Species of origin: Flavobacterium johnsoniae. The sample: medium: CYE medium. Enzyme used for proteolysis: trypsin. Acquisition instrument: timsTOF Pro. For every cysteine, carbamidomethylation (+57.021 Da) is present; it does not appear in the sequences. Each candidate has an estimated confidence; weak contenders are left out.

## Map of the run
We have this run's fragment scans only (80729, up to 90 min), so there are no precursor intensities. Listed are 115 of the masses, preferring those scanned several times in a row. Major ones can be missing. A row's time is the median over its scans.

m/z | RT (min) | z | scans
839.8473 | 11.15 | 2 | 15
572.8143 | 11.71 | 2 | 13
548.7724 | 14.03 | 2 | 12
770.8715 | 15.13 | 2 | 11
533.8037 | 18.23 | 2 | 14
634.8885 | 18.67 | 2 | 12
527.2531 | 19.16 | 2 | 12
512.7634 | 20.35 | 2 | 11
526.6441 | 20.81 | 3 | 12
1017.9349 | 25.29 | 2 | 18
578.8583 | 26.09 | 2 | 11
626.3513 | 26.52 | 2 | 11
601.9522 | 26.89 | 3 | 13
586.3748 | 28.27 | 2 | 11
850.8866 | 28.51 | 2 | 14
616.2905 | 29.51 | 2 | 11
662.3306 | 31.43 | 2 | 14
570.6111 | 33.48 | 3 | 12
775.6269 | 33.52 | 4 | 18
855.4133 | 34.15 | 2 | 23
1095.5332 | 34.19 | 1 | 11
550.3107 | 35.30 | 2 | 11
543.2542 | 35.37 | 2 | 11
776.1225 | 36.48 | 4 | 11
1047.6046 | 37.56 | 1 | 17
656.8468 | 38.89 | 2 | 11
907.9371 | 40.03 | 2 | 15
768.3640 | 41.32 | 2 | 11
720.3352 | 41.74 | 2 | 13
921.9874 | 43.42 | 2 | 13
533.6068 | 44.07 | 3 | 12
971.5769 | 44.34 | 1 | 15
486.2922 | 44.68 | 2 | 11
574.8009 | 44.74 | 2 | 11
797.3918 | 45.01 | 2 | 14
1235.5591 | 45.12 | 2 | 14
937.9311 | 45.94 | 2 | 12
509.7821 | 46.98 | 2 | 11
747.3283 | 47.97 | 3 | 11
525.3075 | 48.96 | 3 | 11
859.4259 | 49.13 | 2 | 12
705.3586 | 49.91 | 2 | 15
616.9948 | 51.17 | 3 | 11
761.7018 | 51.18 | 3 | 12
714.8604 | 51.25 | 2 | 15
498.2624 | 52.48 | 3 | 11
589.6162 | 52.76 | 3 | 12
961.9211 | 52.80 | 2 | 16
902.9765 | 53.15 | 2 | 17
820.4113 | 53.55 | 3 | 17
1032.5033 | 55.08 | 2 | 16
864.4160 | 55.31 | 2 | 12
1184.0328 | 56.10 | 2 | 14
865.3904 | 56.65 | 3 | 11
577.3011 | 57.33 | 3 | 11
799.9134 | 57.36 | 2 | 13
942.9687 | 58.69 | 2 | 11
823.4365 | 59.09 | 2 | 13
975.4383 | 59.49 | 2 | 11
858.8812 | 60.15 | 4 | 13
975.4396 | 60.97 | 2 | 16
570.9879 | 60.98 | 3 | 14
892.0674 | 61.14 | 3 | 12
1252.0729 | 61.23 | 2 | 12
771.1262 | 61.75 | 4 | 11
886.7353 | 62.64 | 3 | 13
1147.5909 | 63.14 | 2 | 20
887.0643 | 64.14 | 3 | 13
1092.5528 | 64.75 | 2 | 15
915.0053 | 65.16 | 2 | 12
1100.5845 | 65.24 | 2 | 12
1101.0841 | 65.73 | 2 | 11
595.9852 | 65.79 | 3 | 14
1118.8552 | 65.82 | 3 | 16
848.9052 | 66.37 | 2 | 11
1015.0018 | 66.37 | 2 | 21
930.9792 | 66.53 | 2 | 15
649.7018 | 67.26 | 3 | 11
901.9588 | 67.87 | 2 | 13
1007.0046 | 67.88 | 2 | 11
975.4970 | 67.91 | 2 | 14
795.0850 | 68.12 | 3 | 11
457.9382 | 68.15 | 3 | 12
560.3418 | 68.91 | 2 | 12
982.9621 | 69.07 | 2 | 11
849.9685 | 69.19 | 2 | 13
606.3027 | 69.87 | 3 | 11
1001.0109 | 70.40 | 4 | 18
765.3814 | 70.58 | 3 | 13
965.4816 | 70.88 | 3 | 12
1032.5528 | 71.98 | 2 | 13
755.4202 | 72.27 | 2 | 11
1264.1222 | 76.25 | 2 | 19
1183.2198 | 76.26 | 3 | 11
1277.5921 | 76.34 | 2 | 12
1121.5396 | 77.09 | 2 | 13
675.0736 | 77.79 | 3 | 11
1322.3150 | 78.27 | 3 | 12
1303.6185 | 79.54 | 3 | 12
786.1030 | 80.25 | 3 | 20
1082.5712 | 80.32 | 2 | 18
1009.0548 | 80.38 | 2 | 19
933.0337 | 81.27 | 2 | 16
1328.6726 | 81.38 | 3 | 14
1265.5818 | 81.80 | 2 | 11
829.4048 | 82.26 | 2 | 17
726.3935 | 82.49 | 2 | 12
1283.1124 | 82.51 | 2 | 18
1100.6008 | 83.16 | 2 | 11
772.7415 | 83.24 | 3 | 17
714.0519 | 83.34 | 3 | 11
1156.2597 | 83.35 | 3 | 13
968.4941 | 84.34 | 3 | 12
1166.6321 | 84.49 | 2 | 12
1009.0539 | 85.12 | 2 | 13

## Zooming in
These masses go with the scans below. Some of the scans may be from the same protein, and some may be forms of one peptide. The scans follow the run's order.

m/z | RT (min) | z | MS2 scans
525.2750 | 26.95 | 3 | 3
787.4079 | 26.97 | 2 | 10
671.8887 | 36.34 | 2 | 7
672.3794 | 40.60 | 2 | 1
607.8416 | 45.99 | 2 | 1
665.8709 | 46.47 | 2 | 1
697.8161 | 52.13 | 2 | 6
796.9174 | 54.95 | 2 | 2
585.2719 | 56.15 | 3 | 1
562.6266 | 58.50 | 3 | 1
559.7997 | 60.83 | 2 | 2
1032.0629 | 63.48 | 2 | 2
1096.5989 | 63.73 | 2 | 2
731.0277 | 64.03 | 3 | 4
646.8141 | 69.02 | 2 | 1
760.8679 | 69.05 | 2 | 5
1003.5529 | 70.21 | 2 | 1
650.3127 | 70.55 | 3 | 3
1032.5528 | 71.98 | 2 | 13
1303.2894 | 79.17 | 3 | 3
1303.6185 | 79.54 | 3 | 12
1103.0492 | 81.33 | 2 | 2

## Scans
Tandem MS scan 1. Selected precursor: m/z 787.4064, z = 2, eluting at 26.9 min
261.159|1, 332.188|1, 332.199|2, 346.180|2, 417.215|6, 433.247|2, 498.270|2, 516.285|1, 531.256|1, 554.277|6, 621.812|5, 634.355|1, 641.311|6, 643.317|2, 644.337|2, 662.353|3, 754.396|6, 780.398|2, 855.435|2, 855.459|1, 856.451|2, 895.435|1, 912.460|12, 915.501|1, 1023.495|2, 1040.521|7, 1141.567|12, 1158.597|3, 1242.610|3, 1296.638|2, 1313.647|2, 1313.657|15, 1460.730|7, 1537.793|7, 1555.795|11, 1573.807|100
Ions assigned: 1573.807 precursor, 1313.657 y13, 912.460 y9, 1141.567 y11, 1040.521 y10, 1460.730 y14, 641.311 y6, 417.215 y4, 554.277 y5, 754.396 y7, 621.812 y12++, 1242.610 y12, 662.353 b6, 644.337 b6-H2O, 1296.638 y13-NH3, 433.247 b4, 1023.495 y10-NH3, 332.199 b3, 346.180 y3, 855.435 y8, 895.435 y9-NH3, 915.501 b9-H2O, 516.285 b5-H2O, 261.159 b2, 634.355 a6
Sequences that fit: {"IFATTQGTLSHANGR": "99%"}
Protein: SusC-like TonB-dependent receptor (Fjoh_4559, A5FB67)

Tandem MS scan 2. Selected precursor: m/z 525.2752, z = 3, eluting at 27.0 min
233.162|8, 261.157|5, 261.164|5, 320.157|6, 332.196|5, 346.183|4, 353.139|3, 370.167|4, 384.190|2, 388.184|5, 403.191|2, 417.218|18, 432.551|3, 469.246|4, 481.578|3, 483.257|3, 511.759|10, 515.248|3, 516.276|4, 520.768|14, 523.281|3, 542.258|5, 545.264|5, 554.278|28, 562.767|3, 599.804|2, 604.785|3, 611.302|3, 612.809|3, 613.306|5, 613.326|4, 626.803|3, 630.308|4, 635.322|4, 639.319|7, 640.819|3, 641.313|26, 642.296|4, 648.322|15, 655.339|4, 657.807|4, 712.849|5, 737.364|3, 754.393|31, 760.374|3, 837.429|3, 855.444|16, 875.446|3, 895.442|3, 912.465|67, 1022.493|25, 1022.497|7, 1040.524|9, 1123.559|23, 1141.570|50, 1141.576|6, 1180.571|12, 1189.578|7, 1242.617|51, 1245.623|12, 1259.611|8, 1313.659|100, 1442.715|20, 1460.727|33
The same neutral mass as scan 1, at another charge and at about the same time. Recurring here: that scan's y7, y8, y9, y10, y11, y12, y13 and y14.
Ions assigned: 1313.659 y13, 912.465 y9, 1242.617 y12, 1141.570 y11, 1460.727 y14, 754.393 y7, 554.278 y5, 641.313 y6, 1123.559 y11-H2O, 1442.715 y14-H2O, 417.218 y4, 855.444 y8, 648.322 y13-H2O++, 520.768 y10++, 511.759 y10-H2O++, 1040.524 y10, 233.162 a2, 1022.497 y10-H2O, 261.157 b2, 388.184 internal-TTQG, 613.306 y12-NH3++, 332.196 b3, 346.183 y3, 516.276 b5-H2O, 895.442 y9-NH3, 737.364 y7-NH3, 612.809 y12-H2O++, 562.767 y11-NH3++, 837.429 y8-H2O
Sequences that fit: {"IFATTQGTLSHANGR": "99%"}
Protein: SusC-like TonB-dependent receptor (Fjoh_4559, A5FB67)

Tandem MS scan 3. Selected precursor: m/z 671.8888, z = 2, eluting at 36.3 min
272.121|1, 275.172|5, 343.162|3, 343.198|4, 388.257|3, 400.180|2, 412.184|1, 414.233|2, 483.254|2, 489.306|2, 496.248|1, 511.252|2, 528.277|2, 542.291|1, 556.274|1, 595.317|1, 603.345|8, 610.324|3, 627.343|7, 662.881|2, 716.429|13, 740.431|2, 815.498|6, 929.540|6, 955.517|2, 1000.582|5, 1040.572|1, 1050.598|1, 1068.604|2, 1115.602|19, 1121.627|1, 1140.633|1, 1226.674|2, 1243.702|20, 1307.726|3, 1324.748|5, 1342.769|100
Ions assigned: 1342.769 precursor, 1243.702 y12, 1115.602 y11, 716.429 y7, 603.345 y6, 627.343 b6, 815.498 y8, 929.540 y9, 1000.582 y10, 275.172 y3, 343.198 b3, 388.257 y4, 610.324 b6-NH3, 511.252 b5-NH3, 528.277 b5, 662.881 precursor-H2O++, 414.233 b4, 955.517 b9, 1226.674 y12-NH3, 400.180 internal-DANV, 740.431 b7, 1068.604 b10, 489.306 y5, 1121.627 b11-H2O, 1050.598 b10-H2O
Sequences that fit: {"VKDANVINTIAGK": "99%"}
Protein: SusC-like TonB-dependent receptor (Fjoh_4559, A5FB67)

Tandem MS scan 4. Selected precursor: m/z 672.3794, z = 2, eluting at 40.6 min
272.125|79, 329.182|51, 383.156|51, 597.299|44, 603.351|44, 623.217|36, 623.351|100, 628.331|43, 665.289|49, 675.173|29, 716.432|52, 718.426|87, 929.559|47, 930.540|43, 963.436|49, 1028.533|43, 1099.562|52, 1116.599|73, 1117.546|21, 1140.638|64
Against scan 3, this peptide measures about 0.98 Da heavier. Recurring here: scan 3's y6 and y7. Shifted by that mass: that scan's b6 to 628.331, y9 to 930.540, y11 to 1116.599.
Ions assigned: 1116.599 y11, 1140.638 b11, 716.432 y7, 1099.562 y11-NH3, 329.182 internal-INT, 603.351 y6, 628.331 b6, 930.540 y9
Sequences that fit: {"VKDAN[Deamidated]VINTIAGK": "65%"}
Protein: SusC-like TonB-dependent receptor (Fjoh_4559, A5FB67), if the peptide is right

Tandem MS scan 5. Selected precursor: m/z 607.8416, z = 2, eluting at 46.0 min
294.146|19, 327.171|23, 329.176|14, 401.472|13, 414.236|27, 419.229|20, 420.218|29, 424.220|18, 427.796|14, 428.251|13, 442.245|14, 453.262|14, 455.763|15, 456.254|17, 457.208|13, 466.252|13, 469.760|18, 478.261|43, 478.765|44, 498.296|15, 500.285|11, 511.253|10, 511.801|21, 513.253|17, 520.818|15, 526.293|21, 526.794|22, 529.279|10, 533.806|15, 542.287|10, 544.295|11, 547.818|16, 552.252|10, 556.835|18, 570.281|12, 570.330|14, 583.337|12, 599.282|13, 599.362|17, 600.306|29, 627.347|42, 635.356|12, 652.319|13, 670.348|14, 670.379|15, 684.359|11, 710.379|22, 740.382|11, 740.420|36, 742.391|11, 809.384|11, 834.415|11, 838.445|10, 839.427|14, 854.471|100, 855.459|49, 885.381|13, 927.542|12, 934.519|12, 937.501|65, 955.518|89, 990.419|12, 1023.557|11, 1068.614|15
Compared with scan 3, this peptide measures about 128.09 Da lighter. The peaks in common include scan 3's b4, b6, b7, b9 and b10.
Ions assigned: 854.471 b8, 955.518 b9, 937.501 b9-H2O, 855.459 y9-NH3, 478.765 b9++ M+1, 478.261 b9++, 627.347 b6, 740.420 b7, 414.236 b4, 526.794 b10-NH3++ M+1, 526.293 b10-NH3++, 419.229 b8-NH3++, 469.760 b9-NH3++, 670.379 y7-NH3, 1068.614 b10, 570.330 b11++, 428.251 internal-VINT, 511.253 b5-NH3
Sequences that fit: {"VKDANVINTIAG": "99%"}
Protein: SusC-like TonB-dependent receptor (Fjoh_4559, A5FB67)

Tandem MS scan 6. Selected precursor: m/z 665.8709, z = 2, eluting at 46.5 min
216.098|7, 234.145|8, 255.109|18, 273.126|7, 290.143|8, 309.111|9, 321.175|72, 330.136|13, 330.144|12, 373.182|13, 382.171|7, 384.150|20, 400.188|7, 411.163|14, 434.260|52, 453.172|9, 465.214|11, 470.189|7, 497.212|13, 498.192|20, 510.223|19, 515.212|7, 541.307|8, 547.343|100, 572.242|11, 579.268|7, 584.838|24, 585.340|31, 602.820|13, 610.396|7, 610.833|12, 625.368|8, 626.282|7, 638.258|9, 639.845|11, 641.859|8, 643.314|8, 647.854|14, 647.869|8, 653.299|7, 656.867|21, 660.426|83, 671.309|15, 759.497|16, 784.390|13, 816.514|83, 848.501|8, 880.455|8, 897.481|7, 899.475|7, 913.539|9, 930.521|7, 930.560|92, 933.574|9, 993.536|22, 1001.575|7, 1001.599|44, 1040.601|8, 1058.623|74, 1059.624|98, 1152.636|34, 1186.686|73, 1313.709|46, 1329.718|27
Ions assigned: 547.343 y5, 1059.624 y11 M+1, 930.560 y9, 660.426 y6, 816.514 y8, 1058.623 y11, 1186.686 y12, 321.175 y3, 434.260 y4, 1001.599 y10, 585.340 y12-NH3++, 584.838 y12-H2O++, 993.536 b11-NH3, 656.867 precursor-H2O++, 384.150 b5-NH3, 498.192 b6-NH3, 255.109 b3-H2O, 759.497 y7, 671.309 b8, 497.212 b6-H2O, 784.390 b9, 330.144 b4, 572.242 b7, 913.539 y9-NH3, 643.314 a8, 234.145 y2, 880.455 b10-NH3, 1040.601 y11-H2O, 216.098 internal-SQ, 515.212 b6, 897.481 b10, 653.299 b8-H2O
Sequences that fit: {"GSQGANGVILLSSK": "99%"}
Protein: SusC-like TonB-dependent receptor (Fjoh_4559, A5FB67)

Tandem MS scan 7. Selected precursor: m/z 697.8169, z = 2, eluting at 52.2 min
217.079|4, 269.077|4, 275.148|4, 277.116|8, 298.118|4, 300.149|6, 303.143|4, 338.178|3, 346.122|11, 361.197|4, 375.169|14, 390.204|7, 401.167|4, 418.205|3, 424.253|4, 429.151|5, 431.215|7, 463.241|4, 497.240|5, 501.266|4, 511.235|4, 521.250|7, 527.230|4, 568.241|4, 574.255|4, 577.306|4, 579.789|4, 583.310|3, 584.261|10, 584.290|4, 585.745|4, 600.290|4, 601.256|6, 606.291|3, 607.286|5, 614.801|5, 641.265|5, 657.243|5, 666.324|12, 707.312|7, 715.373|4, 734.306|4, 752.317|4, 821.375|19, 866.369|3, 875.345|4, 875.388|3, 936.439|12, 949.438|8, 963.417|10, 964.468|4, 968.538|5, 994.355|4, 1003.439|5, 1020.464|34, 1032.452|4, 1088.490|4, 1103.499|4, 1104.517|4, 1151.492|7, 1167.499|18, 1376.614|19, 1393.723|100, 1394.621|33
Ions assigned: 1020.464 y8, 1394.621 precursor, 821.375 y6, 1167.499 y9, 375.169 b3, 584.261 y9++, 949.438 y7, 521.250 y4, 390.204 y3, 1003.439 y8-NH3, 1103.499 y9-CH4SO, 574.255 b5
Sequences that fit: {"NLM[Oxidation]AQNWMTNR": "99%"}
Protein: SusC-like TonB-dependent receptor (Fjoh_4559, A5FB67)

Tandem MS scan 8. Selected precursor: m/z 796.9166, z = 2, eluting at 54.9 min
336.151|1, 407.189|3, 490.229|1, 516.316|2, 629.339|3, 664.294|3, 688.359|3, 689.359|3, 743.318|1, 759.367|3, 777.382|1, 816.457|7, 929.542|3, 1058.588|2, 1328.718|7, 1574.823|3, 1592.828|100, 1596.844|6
Ions assigned: 1592.828 precursor, 816.457 y7, 1328.718 y12, 629.339 y11++, 759.367 b7-H2O, 688.359 y6, 929.542 y8, 664.294 b6, 407.189 b4, 1058.588 y9, 516.316 y4, 336.151 b3, 777.382 b7
Sequences that fit: {"TYAAQELKGDELVR": "99%"}
Protein: SusC-like TonB-dependent receptor (Fjoh_4559, A5FB67)

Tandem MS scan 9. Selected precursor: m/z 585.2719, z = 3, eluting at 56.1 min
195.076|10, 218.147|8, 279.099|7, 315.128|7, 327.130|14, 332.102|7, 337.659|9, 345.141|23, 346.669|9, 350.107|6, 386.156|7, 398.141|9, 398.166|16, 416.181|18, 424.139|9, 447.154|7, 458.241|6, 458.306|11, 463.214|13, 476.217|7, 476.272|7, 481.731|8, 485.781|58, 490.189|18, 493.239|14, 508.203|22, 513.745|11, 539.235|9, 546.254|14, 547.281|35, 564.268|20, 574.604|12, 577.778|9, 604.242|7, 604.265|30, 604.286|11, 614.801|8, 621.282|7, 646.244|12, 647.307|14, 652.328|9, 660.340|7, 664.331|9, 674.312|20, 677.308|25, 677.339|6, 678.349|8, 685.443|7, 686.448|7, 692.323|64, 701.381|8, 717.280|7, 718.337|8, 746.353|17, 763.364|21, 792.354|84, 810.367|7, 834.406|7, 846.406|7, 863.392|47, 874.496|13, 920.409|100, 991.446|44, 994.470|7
Ions assigned: 920.409 y9, 792.354 y7, 692.323 b6, 863.392 y8, 991.446 y10, 604.265 b5-NH3, 345.141 b3, 508.203 b4, 763.364 b7, 674.312 b6-H2O, 490.189 b4-H2O, 327.130 b3-H2O, 664.331 a6, 614.801 y13-H2O++, 218.147 y2, 279.099 internal-DY, 315.128 internal-AGAD, 621.282 b5, 834.406 b8, 677.339 y6
Sequences that fit: {"QTDYLAAAGADESWGAK": "99%"}
Protein: SusC-like TonB-dependent receptor (Fjoh_4559, A5FB67)

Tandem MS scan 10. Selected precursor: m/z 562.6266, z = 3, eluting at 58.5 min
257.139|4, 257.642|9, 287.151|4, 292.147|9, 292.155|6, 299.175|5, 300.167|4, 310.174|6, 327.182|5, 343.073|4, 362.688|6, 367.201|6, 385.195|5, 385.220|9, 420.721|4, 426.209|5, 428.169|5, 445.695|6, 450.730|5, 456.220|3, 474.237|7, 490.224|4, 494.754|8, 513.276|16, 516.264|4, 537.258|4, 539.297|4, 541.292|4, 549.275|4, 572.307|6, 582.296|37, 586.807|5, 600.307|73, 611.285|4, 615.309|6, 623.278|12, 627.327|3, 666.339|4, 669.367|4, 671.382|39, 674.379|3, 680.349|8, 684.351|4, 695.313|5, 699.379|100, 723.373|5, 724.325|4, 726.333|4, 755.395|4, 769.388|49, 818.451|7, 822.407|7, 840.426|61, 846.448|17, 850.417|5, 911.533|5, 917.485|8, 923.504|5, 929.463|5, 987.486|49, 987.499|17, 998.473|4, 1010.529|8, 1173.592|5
Ions assigned: 699.379 b6, 600.307 b5, 840.426 y8, 769.388 y7, 671.382 a6, 582.296 b5-H2O, 987.499 y9, 846.448 b7, 513.276 b4, 385.220 b3, 292.147 b5-NH3++, 680.349 y6-H2O, 917.485 b8, 822.407 y8-H2O, 818.451 a7, 367.201 y3, 310.174 y2, 615.309 y5, 1173.592 y11, 450.730 b8-NH3++, 586.807 b11++, 385.195 y7++, 420.721 y8++, 257.139 b4++
Sequences that fit: {"REVQSVFAAT[Dehydrated]TFGYK": "85%", "REVQSVFAATT[Dehydrated]FGYK": "5%"}
The peaks do not settle the modification site.
Protein: SusC-like TonB-dependent receptor (Fjoh_4559, A5FB67)

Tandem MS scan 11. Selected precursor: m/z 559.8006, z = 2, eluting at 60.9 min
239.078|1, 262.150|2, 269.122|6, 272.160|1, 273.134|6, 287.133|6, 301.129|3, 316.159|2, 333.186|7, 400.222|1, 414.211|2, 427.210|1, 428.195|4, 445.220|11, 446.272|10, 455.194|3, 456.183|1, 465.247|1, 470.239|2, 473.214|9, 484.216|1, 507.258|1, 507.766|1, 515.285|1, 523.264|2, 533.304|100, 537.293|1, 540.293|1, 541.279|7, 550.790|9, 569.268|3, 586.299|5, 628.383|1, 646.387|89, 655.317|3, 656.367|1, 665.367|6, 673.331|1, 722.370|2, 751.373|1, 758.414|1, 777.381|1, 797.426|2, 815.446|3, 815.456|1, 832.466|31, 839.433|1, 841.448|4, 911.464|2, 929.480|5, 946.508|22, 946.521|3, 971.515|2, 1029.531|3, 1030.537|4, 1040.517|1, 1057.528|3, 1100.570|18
Ions assigned: 533.304 y5, 646.387 y6, 832.466 y7, 946.508 y8, 445.220 a4, 446.272 y4, 473.214 b4, 550.790 precursor-H2O++, 333.186 y3, 273.134 internal-NW-CO, 287.133 b3, 269.122 b3-H2O, 586.299 b5, 929.480 y8-NH3, 1030.537 y9-NH3, 569.268 b5-NH3, 301.129 internal-NW, 655.317 b6-H2O, 815.446 y7-NH3, 414.211 internal-NWL, 316.159 y3-NH3, 262.150 y2, 839.433 b8-H2O, 673.331 b6, 628.383 y6-H2O, 465.247 y8-NH3++, 456.183 b4-NH3, 272.160 internal-SIA
Sequences that fit: {"ATNWLSIASR": "99%"}
Protein: SusC-like TonB-dependent receptor (Fjoh_4559, A5FB67)

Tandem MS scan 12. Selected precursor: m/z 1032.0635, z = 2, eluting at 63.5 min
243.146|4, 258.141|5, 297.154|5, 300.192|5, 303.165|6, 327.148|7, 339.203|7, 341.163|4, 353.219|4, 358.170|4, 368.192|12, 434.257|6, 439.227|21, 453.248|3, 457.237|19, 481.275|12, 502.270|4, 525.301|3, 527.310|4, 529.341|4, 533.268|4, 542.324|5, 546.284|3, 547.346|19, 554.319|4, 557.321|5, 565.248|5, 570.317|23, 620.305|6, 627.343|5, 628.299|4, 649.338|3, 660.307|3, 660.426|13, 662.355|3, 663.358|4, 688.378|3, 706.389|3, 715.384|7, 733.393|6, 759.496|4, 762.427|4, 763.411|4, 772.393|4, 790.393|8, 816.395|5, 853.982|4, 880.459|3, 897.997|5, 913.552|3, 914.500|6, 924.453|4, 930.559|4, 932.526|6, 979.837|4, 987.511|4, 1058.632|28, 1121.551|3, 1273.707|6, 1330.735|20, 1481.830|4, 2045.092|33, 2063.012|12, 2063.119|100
Against scan 6, this peptide measures about 732.39 Da heavier. Recurring here: scan 6's y4, y5, y6, y7, y9 and y11.
Ions assigned: 2063.119 precursor, 1058.632 y11, 570.317 b7, 439.227 b6-H2O, 1330.735 y14, 547.346 y5, 457.237 b6, 660.426 y6, 715.384 b8-H2O, 733.393 b8, 1273.707 y13, 932.526 y19++, 303.165 y3-H2O, 434.257 y4, 300.192 internal-SVL, 542.324 a7, 772.393 b9-H2O, 358.170 b5, 930.559 y9, 529.341 y5-H2O, 759.496 y7, 913.552 y9-NH3
Sequences that fit: {"GAAASVLYGSQGANGVILLSSK": "99%"}
Protein: SusC-like TonB-dependent receptor (Fjoh_4559, A5FB67)

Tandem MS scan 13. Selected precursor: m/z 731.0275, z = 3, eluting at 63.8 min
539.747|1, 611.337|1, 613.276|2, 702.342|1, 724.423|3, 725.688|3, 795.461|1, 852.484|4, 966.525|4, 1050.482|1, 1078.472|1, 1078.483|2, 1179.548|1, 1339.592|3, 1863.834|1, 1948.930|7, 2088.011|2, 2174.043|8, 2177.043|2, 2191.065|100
Ions assigned: 2191.065 precursor, 1948.930 y17, 966.525 y9, 852.484 y8, 1339.592 b11, 724.423 y6, 1078.483 b9, 613.276 b10++, 795.461 y7, 1050.482 a9, 702.342 b6, 539.747 b9++, 611.337 y5
Sequences that fit: {"NKSEDKNDFFNGALSLTYK": "90%"}
Protein: SusC-like TonB-dependent receptor (Fjoh_4559, A5FB67)

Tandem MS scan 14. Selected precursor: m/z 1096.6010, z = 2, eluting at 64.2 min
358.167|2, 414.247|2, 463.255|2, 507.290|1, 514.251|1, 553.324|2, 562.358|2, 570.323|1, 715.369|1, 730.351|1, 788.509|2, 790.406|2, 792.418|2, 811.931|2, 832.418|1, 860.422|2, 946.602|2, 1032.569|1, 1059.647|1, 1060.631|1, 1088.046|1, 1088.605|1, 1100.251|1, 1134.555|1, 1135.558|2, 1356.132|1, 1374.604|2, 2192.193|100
Compared with scan 12, this peptide measures about 129.08 Da heavier. The peaks in common include that scan's b5 and b7. Shifted by that mass: scan 12's y9 to 1059.647 (y10 here).
Ions assigned: 2192.193 precursor, 811.931 y16++, 562.358 y5, 790.406 b9, 788.509 y7, 358.167 b5, 1032.569 y21++, 1059.647 y10, 570.323 b7, 715.369 b8-H2O
Sequences that fit: {"GAAASVLYGSQGAN[Deamidated]GVILLSSKK": "70%", "GAAASVLYGSQ[Deamidated]GANGVILLSSKK": "5%"}
The peaks do not settle the modification site.
Protein: SusC-like TonB-dependent receptor (Fjoh_4559, A5FB67), if the peptide is right

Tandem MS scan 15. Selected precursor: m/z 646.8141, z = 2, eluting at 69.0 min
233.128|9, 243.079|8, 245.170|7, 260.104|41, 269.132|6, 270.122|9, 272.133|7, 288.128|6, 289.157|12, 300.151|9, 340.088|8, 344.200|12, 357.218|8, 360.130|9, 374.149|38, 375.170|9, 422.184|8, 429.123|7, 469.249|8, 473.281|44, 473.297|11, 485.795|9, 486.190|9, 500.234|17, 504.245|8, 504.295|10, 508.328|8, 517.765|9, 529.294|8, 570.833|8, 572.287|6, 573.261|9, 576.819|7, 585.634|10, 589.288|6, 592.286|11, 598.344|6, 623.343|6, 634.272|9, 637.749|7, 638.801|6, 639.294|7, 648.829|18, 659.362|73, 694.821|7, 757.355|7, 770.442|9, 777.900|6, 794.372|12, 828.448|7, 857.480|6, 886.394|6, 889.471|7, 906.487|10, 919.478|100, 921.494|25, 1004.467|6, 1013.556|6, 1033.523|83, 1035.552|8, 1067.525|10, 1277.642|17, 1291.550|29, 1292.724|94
Ions assigned: 919.478 y7, 1033.523 y8, 659.362 y5, 473.281 y4, 260.104 b2, 374.149 b3, 289.157 y2, 634.272 b5, 243.079 b2-NH3, 272.133 y2-NH3, 1004.467 b8
Sequences that fit: {"MQNPYWAINR": "98%"}
Protein: SusC-like TonB-dependent receptor (Fjoh_4559, A5FB67)

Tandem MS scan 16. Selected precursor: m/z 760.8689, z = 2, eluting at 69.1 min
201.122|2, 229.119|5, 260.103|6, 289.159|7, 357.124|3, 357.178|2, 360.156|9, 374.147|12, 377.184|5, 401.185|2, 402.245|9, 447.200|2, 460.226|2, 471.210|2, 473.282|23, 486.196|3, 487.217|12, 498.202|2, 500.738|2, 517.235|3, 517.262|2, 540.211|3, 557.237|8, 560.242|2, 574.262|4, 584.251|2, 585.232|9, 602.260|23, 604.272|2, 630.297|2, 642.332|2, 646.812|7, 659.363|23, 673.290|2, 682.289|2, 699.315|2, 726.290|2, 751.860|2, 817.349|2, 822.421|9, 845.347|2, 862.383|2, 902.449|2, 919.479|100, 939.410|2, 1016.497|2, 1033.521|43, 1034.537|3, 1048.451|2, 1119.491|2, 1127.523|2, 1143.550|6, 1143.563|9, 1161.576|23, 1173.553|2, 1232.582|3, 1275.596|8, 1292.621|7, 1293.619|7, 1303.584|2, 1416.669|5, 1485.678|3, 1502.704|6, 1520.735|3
Compared with scan 15, the neutral mass is about 228.11 Da heavier. Shared peaks include scan 15's y2, y4, y5, y7 and y8. Shifted by that mass: scan 15's b3 to 602.260 (b5 here), b5 to 862.383 (b7 here), b8 to 1232.582 (b10 here).
Ions assigned: 919.479 y7, 1033.521 y8, 659.363 y5, 473.282 y4, 602.260 b5, 1161.576 y9, 374.147 internal-MQN, 402.245 y3, 585.232 b5-NH3, 360.156 b3, 822.421 y6, 1275.596 y10-NH3, 646.812 y10++, 1293.619 y10 M+1, 289.159 y2, 1292.621 y10, 229.119 b2, 574.262 a5, 1520.735 precursor, 1232.582 b10, 447.200 internal-PYW, 1016.497 y8-NH3, 751.860 precursor-H2O++, 902.449 y7-NH3, 517.262 y8++, 682.289 b6-NH3, 845.347 b7-NH3, 1119.491 b9, 862.383 b7, 584.251 b5-H2O, 201.122 a2, 699.315 b6, 1048.451 b8, 642.332 y5-NH3
Sequences that fit: {"DIMQNPYWAINR": "99%"}
Protein: SusC-like TonB-dependent receptor (Fjoh_4559, A5FB67)

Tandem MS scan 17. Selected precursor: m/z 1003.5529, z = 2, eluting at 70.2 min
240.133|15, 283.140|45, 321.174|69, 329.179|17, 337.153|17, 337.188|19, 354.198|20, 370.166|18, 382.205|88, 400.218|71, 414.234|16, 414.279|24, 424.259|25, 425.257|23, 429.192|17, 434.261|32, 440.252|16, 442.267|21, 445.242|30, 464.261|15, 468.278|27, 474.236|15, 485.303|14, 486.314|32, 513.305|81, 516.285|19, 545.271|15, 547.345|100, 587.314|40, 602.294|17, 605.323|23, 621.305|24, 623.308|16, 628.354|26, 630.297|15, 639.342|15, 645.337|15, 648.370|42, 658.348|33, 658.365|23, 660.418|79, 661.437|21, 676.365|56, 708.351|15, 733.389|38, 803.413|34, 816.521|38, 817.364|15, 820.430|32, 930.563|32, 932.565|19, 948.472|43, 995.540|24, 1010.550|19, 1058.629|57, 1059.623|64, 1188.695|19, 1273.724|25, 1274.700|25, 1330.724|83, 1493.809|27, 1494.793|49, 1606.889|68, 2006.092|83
Compared with scan 12, the neutral mass is about 57.02 Da lighter. The peaks in common include scan 12's y4, y5, y6, y9, y11, y13 and y14. Moved by the same mass: scan 12's b6 to 400.218 (b5 here), b7 to 513.305 (b6 here), b8 to 676.365 (b7 here).
Ions assigned: 547.345 y5, 382.205 b5-H2O, 2006.092 precursor, 1330.724 y14, 513.305 b6, 660.418 y6, 400.218 b5, 321.174 y3, 1606.889 y16, 1058.629 y11, 676.365 b7, 283.140 b4-H2O, 948.472 b10, 648.370 a7, 816.521 y8, 733.389 b8, 658.348 b7-H2O, 820.430 b9, 434.261 y4, 930.563 y9, 1493.809 y15, 628.354 y13-H2O++, 1273.724 y13
Sequences that fit: {"AAASVLYGSQGANGVILLSSK": "99%"}
Protein: SusC-like TonB-dependent receptor (Fjoh_4559, A5FB67)

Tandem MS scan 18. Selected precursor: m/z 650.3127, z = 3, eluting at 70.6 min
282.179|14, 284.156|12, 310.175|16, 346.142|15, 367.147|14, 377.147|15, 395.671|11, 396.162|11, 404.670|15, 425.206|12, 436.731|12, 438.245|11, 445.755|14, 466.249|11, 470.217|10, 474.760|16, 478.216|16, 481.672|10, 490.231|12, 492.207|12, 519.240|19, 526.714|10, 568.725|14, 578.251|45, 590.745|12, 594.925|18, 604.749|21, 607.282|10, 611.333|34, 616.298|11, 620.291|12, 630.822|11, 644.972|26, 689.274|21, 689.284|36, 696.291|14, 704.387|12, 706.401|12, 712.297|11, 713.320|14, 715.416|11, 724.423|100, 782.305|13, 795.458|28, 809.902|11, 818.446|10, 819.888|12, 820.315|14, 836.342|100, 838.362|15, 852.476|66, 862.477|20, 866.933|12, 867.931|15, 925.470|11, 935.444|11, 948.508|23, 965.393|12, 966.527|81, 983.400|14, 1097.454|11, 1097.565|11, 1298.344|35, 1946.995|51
Against scan 13, the neutral mass is about 242.14 Da lighter. Shared peaks include that scan's y5, y6, y7, y8 and y9. Shifted by that mass, divided by the ion's charge: scan 13's b9 to 836.342 (b7 here), b10++ to 492.207 (b8++ here), b11 to 1097.454 (b9 here).
Ions assigned: 724.423 y6, 836.342 b7, 966.527 y9, 852.476 y8, 611.333 y5, 795.458 y7, 948.508 y9-H2O, 604.749 b11-NH3++, 689.274 b6, 474.760 y9-H2O++, 310.175 y2, 377.147 internal-NDF, 713.320 b13++, 983.400 b8, 568.725 b10-H2O++, 492.207 b8++, 866.933 y15++, 706.401 y6-H2O, 965.393 b8-H2O, 1097.454 b9
Sequences that fit: {"SEDKNDFFNGALSLTYK": "99%"}
Protein: SusC-like TonB-dependent receptor (Fjoh_4559, A5FB67)

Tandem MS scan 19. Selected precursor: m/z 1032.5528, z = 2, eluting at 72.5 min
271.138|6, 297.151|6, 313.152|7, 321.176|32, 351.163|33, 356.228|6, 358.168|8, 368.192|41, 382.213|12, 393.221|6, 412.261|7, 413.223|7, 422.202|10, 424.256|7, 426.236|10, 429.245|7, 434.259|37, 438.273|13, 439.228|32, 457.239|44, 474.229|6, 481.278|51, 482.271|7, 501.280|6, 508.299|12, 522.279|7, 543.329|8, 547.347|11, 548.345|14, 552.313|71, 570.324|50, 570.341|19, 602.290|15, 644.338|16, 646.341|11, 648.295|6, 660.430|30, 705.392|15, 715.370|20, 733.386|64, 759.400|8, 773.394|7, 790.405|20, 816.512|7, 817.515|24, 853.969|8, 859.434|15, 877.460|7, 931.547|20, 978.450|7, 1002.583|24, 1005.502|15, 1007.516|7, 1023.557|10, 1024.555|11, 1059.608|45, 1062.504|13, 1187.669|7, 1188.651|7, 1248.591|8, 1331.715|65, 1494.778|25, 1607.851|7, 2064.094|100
Compared with scan 12, this peptide measures about 0.98 Da heavier. Recurring here: scan 12's b5, b6, b7, b8, y4, y5 and y6. Moved by the same mass: scan 12's y9 to 931.547, y11 to 1059.608, y14 to 1331.715.
Ions assigned: 2064.094 precursor, 552.313 b7-H2O, 1331.715 y14, 733.386 b8, 570.324 b7, 1059.608 y11, 457.239 b6, 434.259 y4, 321.176 y3, 439.228 b6-H2O, 660.430 y6, 1494.778 y15, 1002.583 y10, 931.547 y9, 715.370 b8-H2O, 790.405 b9, 1005.502 b11, 705.392 a8, 859.434 b10-H2O, 1062.504 b12, 547.347 y5, 1023.557 precursor-H2O++, 853.969 y17++, 1248.591 b14, 358.168 b5, 1187.669 y12, 429.245 a6, 816.512 y8, 1607.851 y16, 271.138 b4
Sequences that fit: {"GAAASVLYGSQGAN[Deamidated]GVILLSSK": "95%"}
Protein: SusC-like TonB-dependent receptor (Fjoh_4559, A5FB67)

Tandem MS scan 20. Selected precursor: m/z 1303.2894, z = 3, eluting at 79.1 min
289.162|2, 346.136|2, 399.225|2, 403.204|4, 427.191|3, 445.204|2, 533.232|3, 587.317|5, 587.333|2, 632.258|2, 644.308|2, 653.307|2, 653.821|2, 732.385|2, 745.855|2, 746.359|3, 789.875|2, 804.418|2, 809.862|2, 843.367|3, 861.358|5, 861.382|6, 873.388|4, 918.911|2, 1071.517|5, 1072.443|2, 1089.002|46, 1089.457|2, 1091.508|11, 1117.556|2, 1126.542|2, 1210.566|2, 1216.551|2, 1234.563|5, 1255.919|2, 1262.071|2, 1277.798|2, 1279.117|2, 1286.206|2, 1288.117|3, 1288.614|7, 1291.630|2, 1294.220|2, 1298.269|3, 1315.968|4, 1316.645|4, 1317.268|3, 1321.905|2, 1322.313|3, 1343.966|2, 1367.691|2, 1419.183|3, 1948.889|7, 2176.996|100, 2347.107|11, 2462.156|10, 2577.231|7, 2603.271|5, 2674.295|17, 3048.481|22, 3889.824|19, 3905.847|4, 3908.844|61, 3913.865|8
Ions assigned: 2176.996 y22, 1089.002 y22++, 2674.295 y27, 2347.107 y24, 2462.156 y25, 1288.614 y13-NH3, 1948.889 y20, 861.382 y18++, 861.358 b9, 2603.271 b26, 1234.563 b12, 1071.517 b11, 403.204 y4, 746.359 y15++ M+1, 1419.183 y28++, 843.367 b9-H2O, 427.191 b5-H2O, 1288.117 y26++, 289.162 y2, 445.204 b5, 745.855 y15++, 399.225 internal-IDGI, 653.307 y13++, 587.333 y6, 1279.117 y26-H2O++, 346.136 b4, 644.308 y13-H2O++, 1216.551 b12-H2O
Sequences that fit: {"GNSSVSNSQPLYVIDGIPMLNSGSGQPNDTFGSLAGGNR": "90%"}
Protein: SusC-like TonB-dependent receptor (Fjoh_4559, A5FB67)

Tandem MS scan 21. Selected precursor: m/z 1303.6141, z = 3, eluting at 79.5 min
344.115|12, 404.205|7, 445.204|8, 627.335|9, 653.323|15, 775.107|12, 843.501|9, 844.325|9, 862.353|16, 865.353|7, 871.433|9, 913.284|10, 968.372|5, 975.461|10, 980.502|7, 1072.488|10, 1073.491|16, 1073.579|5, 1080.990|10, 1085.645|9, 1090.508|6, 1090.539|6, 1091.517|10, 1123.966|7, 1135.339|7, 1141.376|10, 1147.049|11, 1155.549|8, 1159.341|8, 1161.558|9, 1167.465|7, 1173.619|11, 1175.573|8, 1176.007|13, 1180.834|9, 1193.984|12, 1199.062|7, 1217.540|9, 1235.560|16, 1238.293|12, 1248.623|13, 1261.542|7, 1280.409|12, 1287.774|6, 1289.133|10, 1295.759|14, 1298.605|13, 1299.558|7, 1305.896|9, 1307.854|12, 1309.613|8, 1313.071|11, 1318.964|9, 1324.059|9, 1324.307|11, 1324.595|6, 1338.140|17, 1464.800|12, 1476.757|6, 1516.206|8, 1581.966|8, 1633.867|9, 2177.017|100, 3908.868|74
Ions assigned: 2177.017 y22, 862.353 b9, 1235.560 b12, 653.323 y13++, 1072.488 b11, 1217.540 b12-H2O, 445.204 b5
Sequences that fit: {"GNSSVSN[Deamidated]SQPLYVIDGIPMLNSGSGQPNDTFGSLAGGNR": "35%", "GNSSVSNSQ[Deamidated]PLYVIDGIPMLNSGSGQPNDTFGSLAGGNR": "20%"}
The peaks do not settle the modification site.
Protein: SusC-like TonB-dependent receptor (Fjoh_4559, A5FB67), if the peptide is right

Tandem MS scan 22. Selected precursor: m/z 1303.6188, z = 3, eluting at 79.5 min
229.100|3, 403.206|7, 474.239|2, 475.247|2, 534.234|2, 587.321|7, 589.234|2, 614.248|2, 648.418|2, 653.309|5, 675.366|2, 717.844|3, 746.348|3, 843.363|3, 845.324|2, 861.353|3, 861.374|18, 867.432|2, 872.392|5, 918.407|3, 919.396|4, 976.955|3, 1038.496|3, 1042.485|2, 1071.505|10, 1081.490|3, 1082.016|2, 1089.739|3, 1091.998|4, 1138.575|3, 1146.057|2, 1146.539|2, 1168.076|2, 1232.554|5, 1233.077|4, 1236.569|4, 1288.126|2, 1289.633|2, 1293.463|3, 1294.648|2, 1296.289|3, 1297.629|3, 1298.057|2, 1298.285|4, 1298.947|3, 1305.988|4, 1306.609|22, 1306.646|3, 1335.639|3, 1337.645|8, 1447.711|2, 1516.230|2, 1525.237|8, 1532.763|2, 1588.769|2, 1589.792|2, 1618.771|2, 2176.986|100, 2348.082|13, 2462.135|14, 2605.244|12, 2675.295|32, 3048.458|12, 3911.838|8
Relative to scan 20, the neutral mass is about 0.99 Da heavier. Shared peaks include that scan's b9, b11, y4 and y6. Moved by the same mass, divided by the ion's charge: that scan's y15++ to 746.348, y24 to 2348.082, y27 to 2675.295.
Ions assigned: 2675.295 y27, 1306.609 y13, 861.374 b9, 2348.082 y24, 3048.458 y30, 1071.505 b11, 587.321 y6, 403.206 y4, 843.363 b9-H2O, 717.844 y14++, 1297.629 precursor-H2O+++, 746.348 y15++, 1146.057 y23++, 1588.769 y31++, 474.239 y5, 1516.230 y30-NH3++, 1618.771 b16
Sequences that fit: {"GNSSVSNSQPLYVIDGIPMLNSGSGQPN[Deamidated]DTFGSLAGGNR": "55%", "GNSSVSNSQPLYVIDGIPMLNSGSGQPNDTFGSLAGGNR via the M+1 peak": "15%"}
A deamidated peptide is hard to tell from a heavier isotope of the unmodified one.
Protein: SusC-like TonB-dependent receptor (Fjoh_4559, A5FB67), if the peptide is right

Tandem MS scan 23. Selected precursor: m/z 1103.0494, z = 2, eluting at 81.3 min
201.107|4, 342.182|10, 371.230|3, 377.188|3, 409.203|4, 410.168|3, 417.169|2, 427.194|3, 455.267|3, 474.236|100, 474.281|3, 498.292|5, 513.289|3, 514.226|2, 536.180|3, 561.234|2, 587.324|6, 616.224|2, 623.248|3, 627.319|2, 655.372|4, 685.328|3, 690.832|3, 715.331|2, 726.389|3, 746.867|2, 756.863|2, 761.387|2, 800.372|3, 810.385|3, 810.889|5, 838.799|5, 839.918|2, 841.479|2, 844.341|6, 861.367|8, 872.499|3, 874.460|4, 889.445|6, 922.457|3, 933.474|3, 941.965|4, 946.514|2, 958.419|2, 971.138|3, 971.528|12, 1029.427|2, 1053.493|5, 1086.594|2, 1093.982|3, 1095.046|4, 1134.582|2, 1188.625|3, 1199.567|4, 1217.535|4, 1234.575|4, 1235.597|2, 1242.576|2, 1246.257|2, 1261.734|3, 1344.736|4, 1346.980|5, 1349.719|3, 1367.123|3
Relative to scan 20, the neutral mass is about 1702.76 Da lighter. Recurring here: scan 20's b9 and b12. Moved by the same mass: that scan's y22 to 474.236 (y4 here), y27 to 971.528 (y9 here).
Ions assigned: 474.236 y4, 971.528 y9, 861.367 b9, 587.324 y5, 844.341 b9-NH3, 1053.493 b11-H2O, 1217.535 b12-NH3, 1234.575 b12, 1344.736 y12, 377.188 y3, 427.194 b5-H2O, 455.267 internal-IPML, 627.319 y6-NH3, 514.226 b6-H2O, 958.419 b10, 1134.582 y10
Sequences that fit: {"GNSSVSNSQPLYVIDGIPMLN": "90%"}
Protein: SusC-like TonB-dependent receptor (Fjoh_4559, A5FB67)

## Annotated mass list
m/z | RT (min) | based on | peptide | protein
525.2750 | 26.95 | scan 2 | IFATTQGTLSHANGR | SusC-like TonB-dependent receptor (A5FB67)
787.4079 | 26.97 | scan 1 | IFATTQGTLSHANGR | SusC-like TonB-dependent receptor (A5FB67)
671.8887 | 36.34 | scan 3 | VKDANVINTIAGK | SusC-like TonB-dependent receptor (A5FB67)
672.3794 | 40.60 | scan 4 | VKDAN[Deamidated]VINTIAGK (uncertain) | SusC-like TonB-dependent receptor (A5FB67), if the peptide is right
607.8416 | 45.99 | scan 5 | VKDANVINTIAG | SusC-like TonB-dependent receptor (A5FB67)
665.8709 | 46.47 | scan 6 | GSQGANGVILLSSK | SusC-like TonB-dependent receptor (A5FB67)
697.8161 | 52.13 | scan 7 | NLM[Oxidation]AQNWMTNR | SusC-like TonB-dependent receptor (A5FB67)
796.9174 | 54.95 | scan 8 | TYAAQELKGDELVR | SusC-like TonB-dependent receptor (A5FB67)
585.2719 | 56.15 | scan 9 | QTDYLAAAGADESWGAK | SusC-like TonB-dependent receptor (A5FB67)
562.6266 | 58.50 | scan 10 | REVQSVFAAT[Dehydrated]TFGYK (site uncertain) | SusC-like TonB-dependent receptor (A5FB67)
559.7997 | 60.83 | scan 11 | ATNWLSIASR | SusC-like TonB-dependent receptor (A5FB67)
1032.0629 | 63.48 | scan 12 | GAAASVLYGSQGANGVILLSSK | SusC-like TonB-dependent receptor (A5FB67)
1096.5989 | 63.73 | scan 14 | GAAASVLYGSQGAN[Deamidated]GVILLSSKK (uncertain) | SusC-like TonB-dependent receptor (A5FB67), if the peptide is right
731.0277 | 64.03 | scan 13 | NKSEDKNDFFNGALSLTYK | SusC-like TonB-dependent receptor (A5FB67)
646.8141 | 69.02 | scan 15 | MQNPYWAINR | SusC-like TonB-dependent receptor (A5FB67)
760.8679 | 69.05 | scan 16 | DIMQNPYWAINR | SusC-like TonB-dependent receptor (A5FB67)
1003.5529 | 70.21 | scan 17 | AAASVLYGSQGANGVILLSSK | SusC-like TonB-dependent receptor (A5FB67)
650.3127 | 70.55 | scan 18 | SEDKNDFFNGALSLTYK | SusC-like TonB-dependent receptor (A5FB67)
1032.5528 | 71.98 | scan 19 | GAAASVLYGSQGAN[Deamidated]GVILLSSK | SusC-like TonB-dependent receptor (A5FB67)
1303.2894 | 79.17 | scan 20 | GNSSVSNSQPLYVIDGIPMLNSGSGQPNDTFGSLAGGNR | SusC-like TonB-dependent receptor (A5FB67)
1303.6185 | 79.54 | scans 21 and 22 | GNSSVSNSQPLYVIDGIPMLNSGSGQPN[Deamidated]DTFGSLAGGNR (uncertain) | SusC-like TonB-dependent receptor (A5FB67), if the peptide is right
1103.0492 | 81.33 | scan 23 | GNSSVSNSQPLYVIDGIPMLN | SusC-like TonB-dependent receptor (A5FB67)

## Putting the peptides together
- Scans 1, 2, 3, 5, 6, 7, 8, 9, 10, 11, 12, 13, 15, 16, 17, 18, 19, 20 and 23: 17 peptides of SusC-like TonB-dependent receptor (Fjoh_4559, A5FB67). These scans cover residues 118-144, 167-205, 227-248, 275-291, 412-463, 477-491 and 572-586 of its 1010 residues. Scans 4, 14, 21 and 22 may belong here too.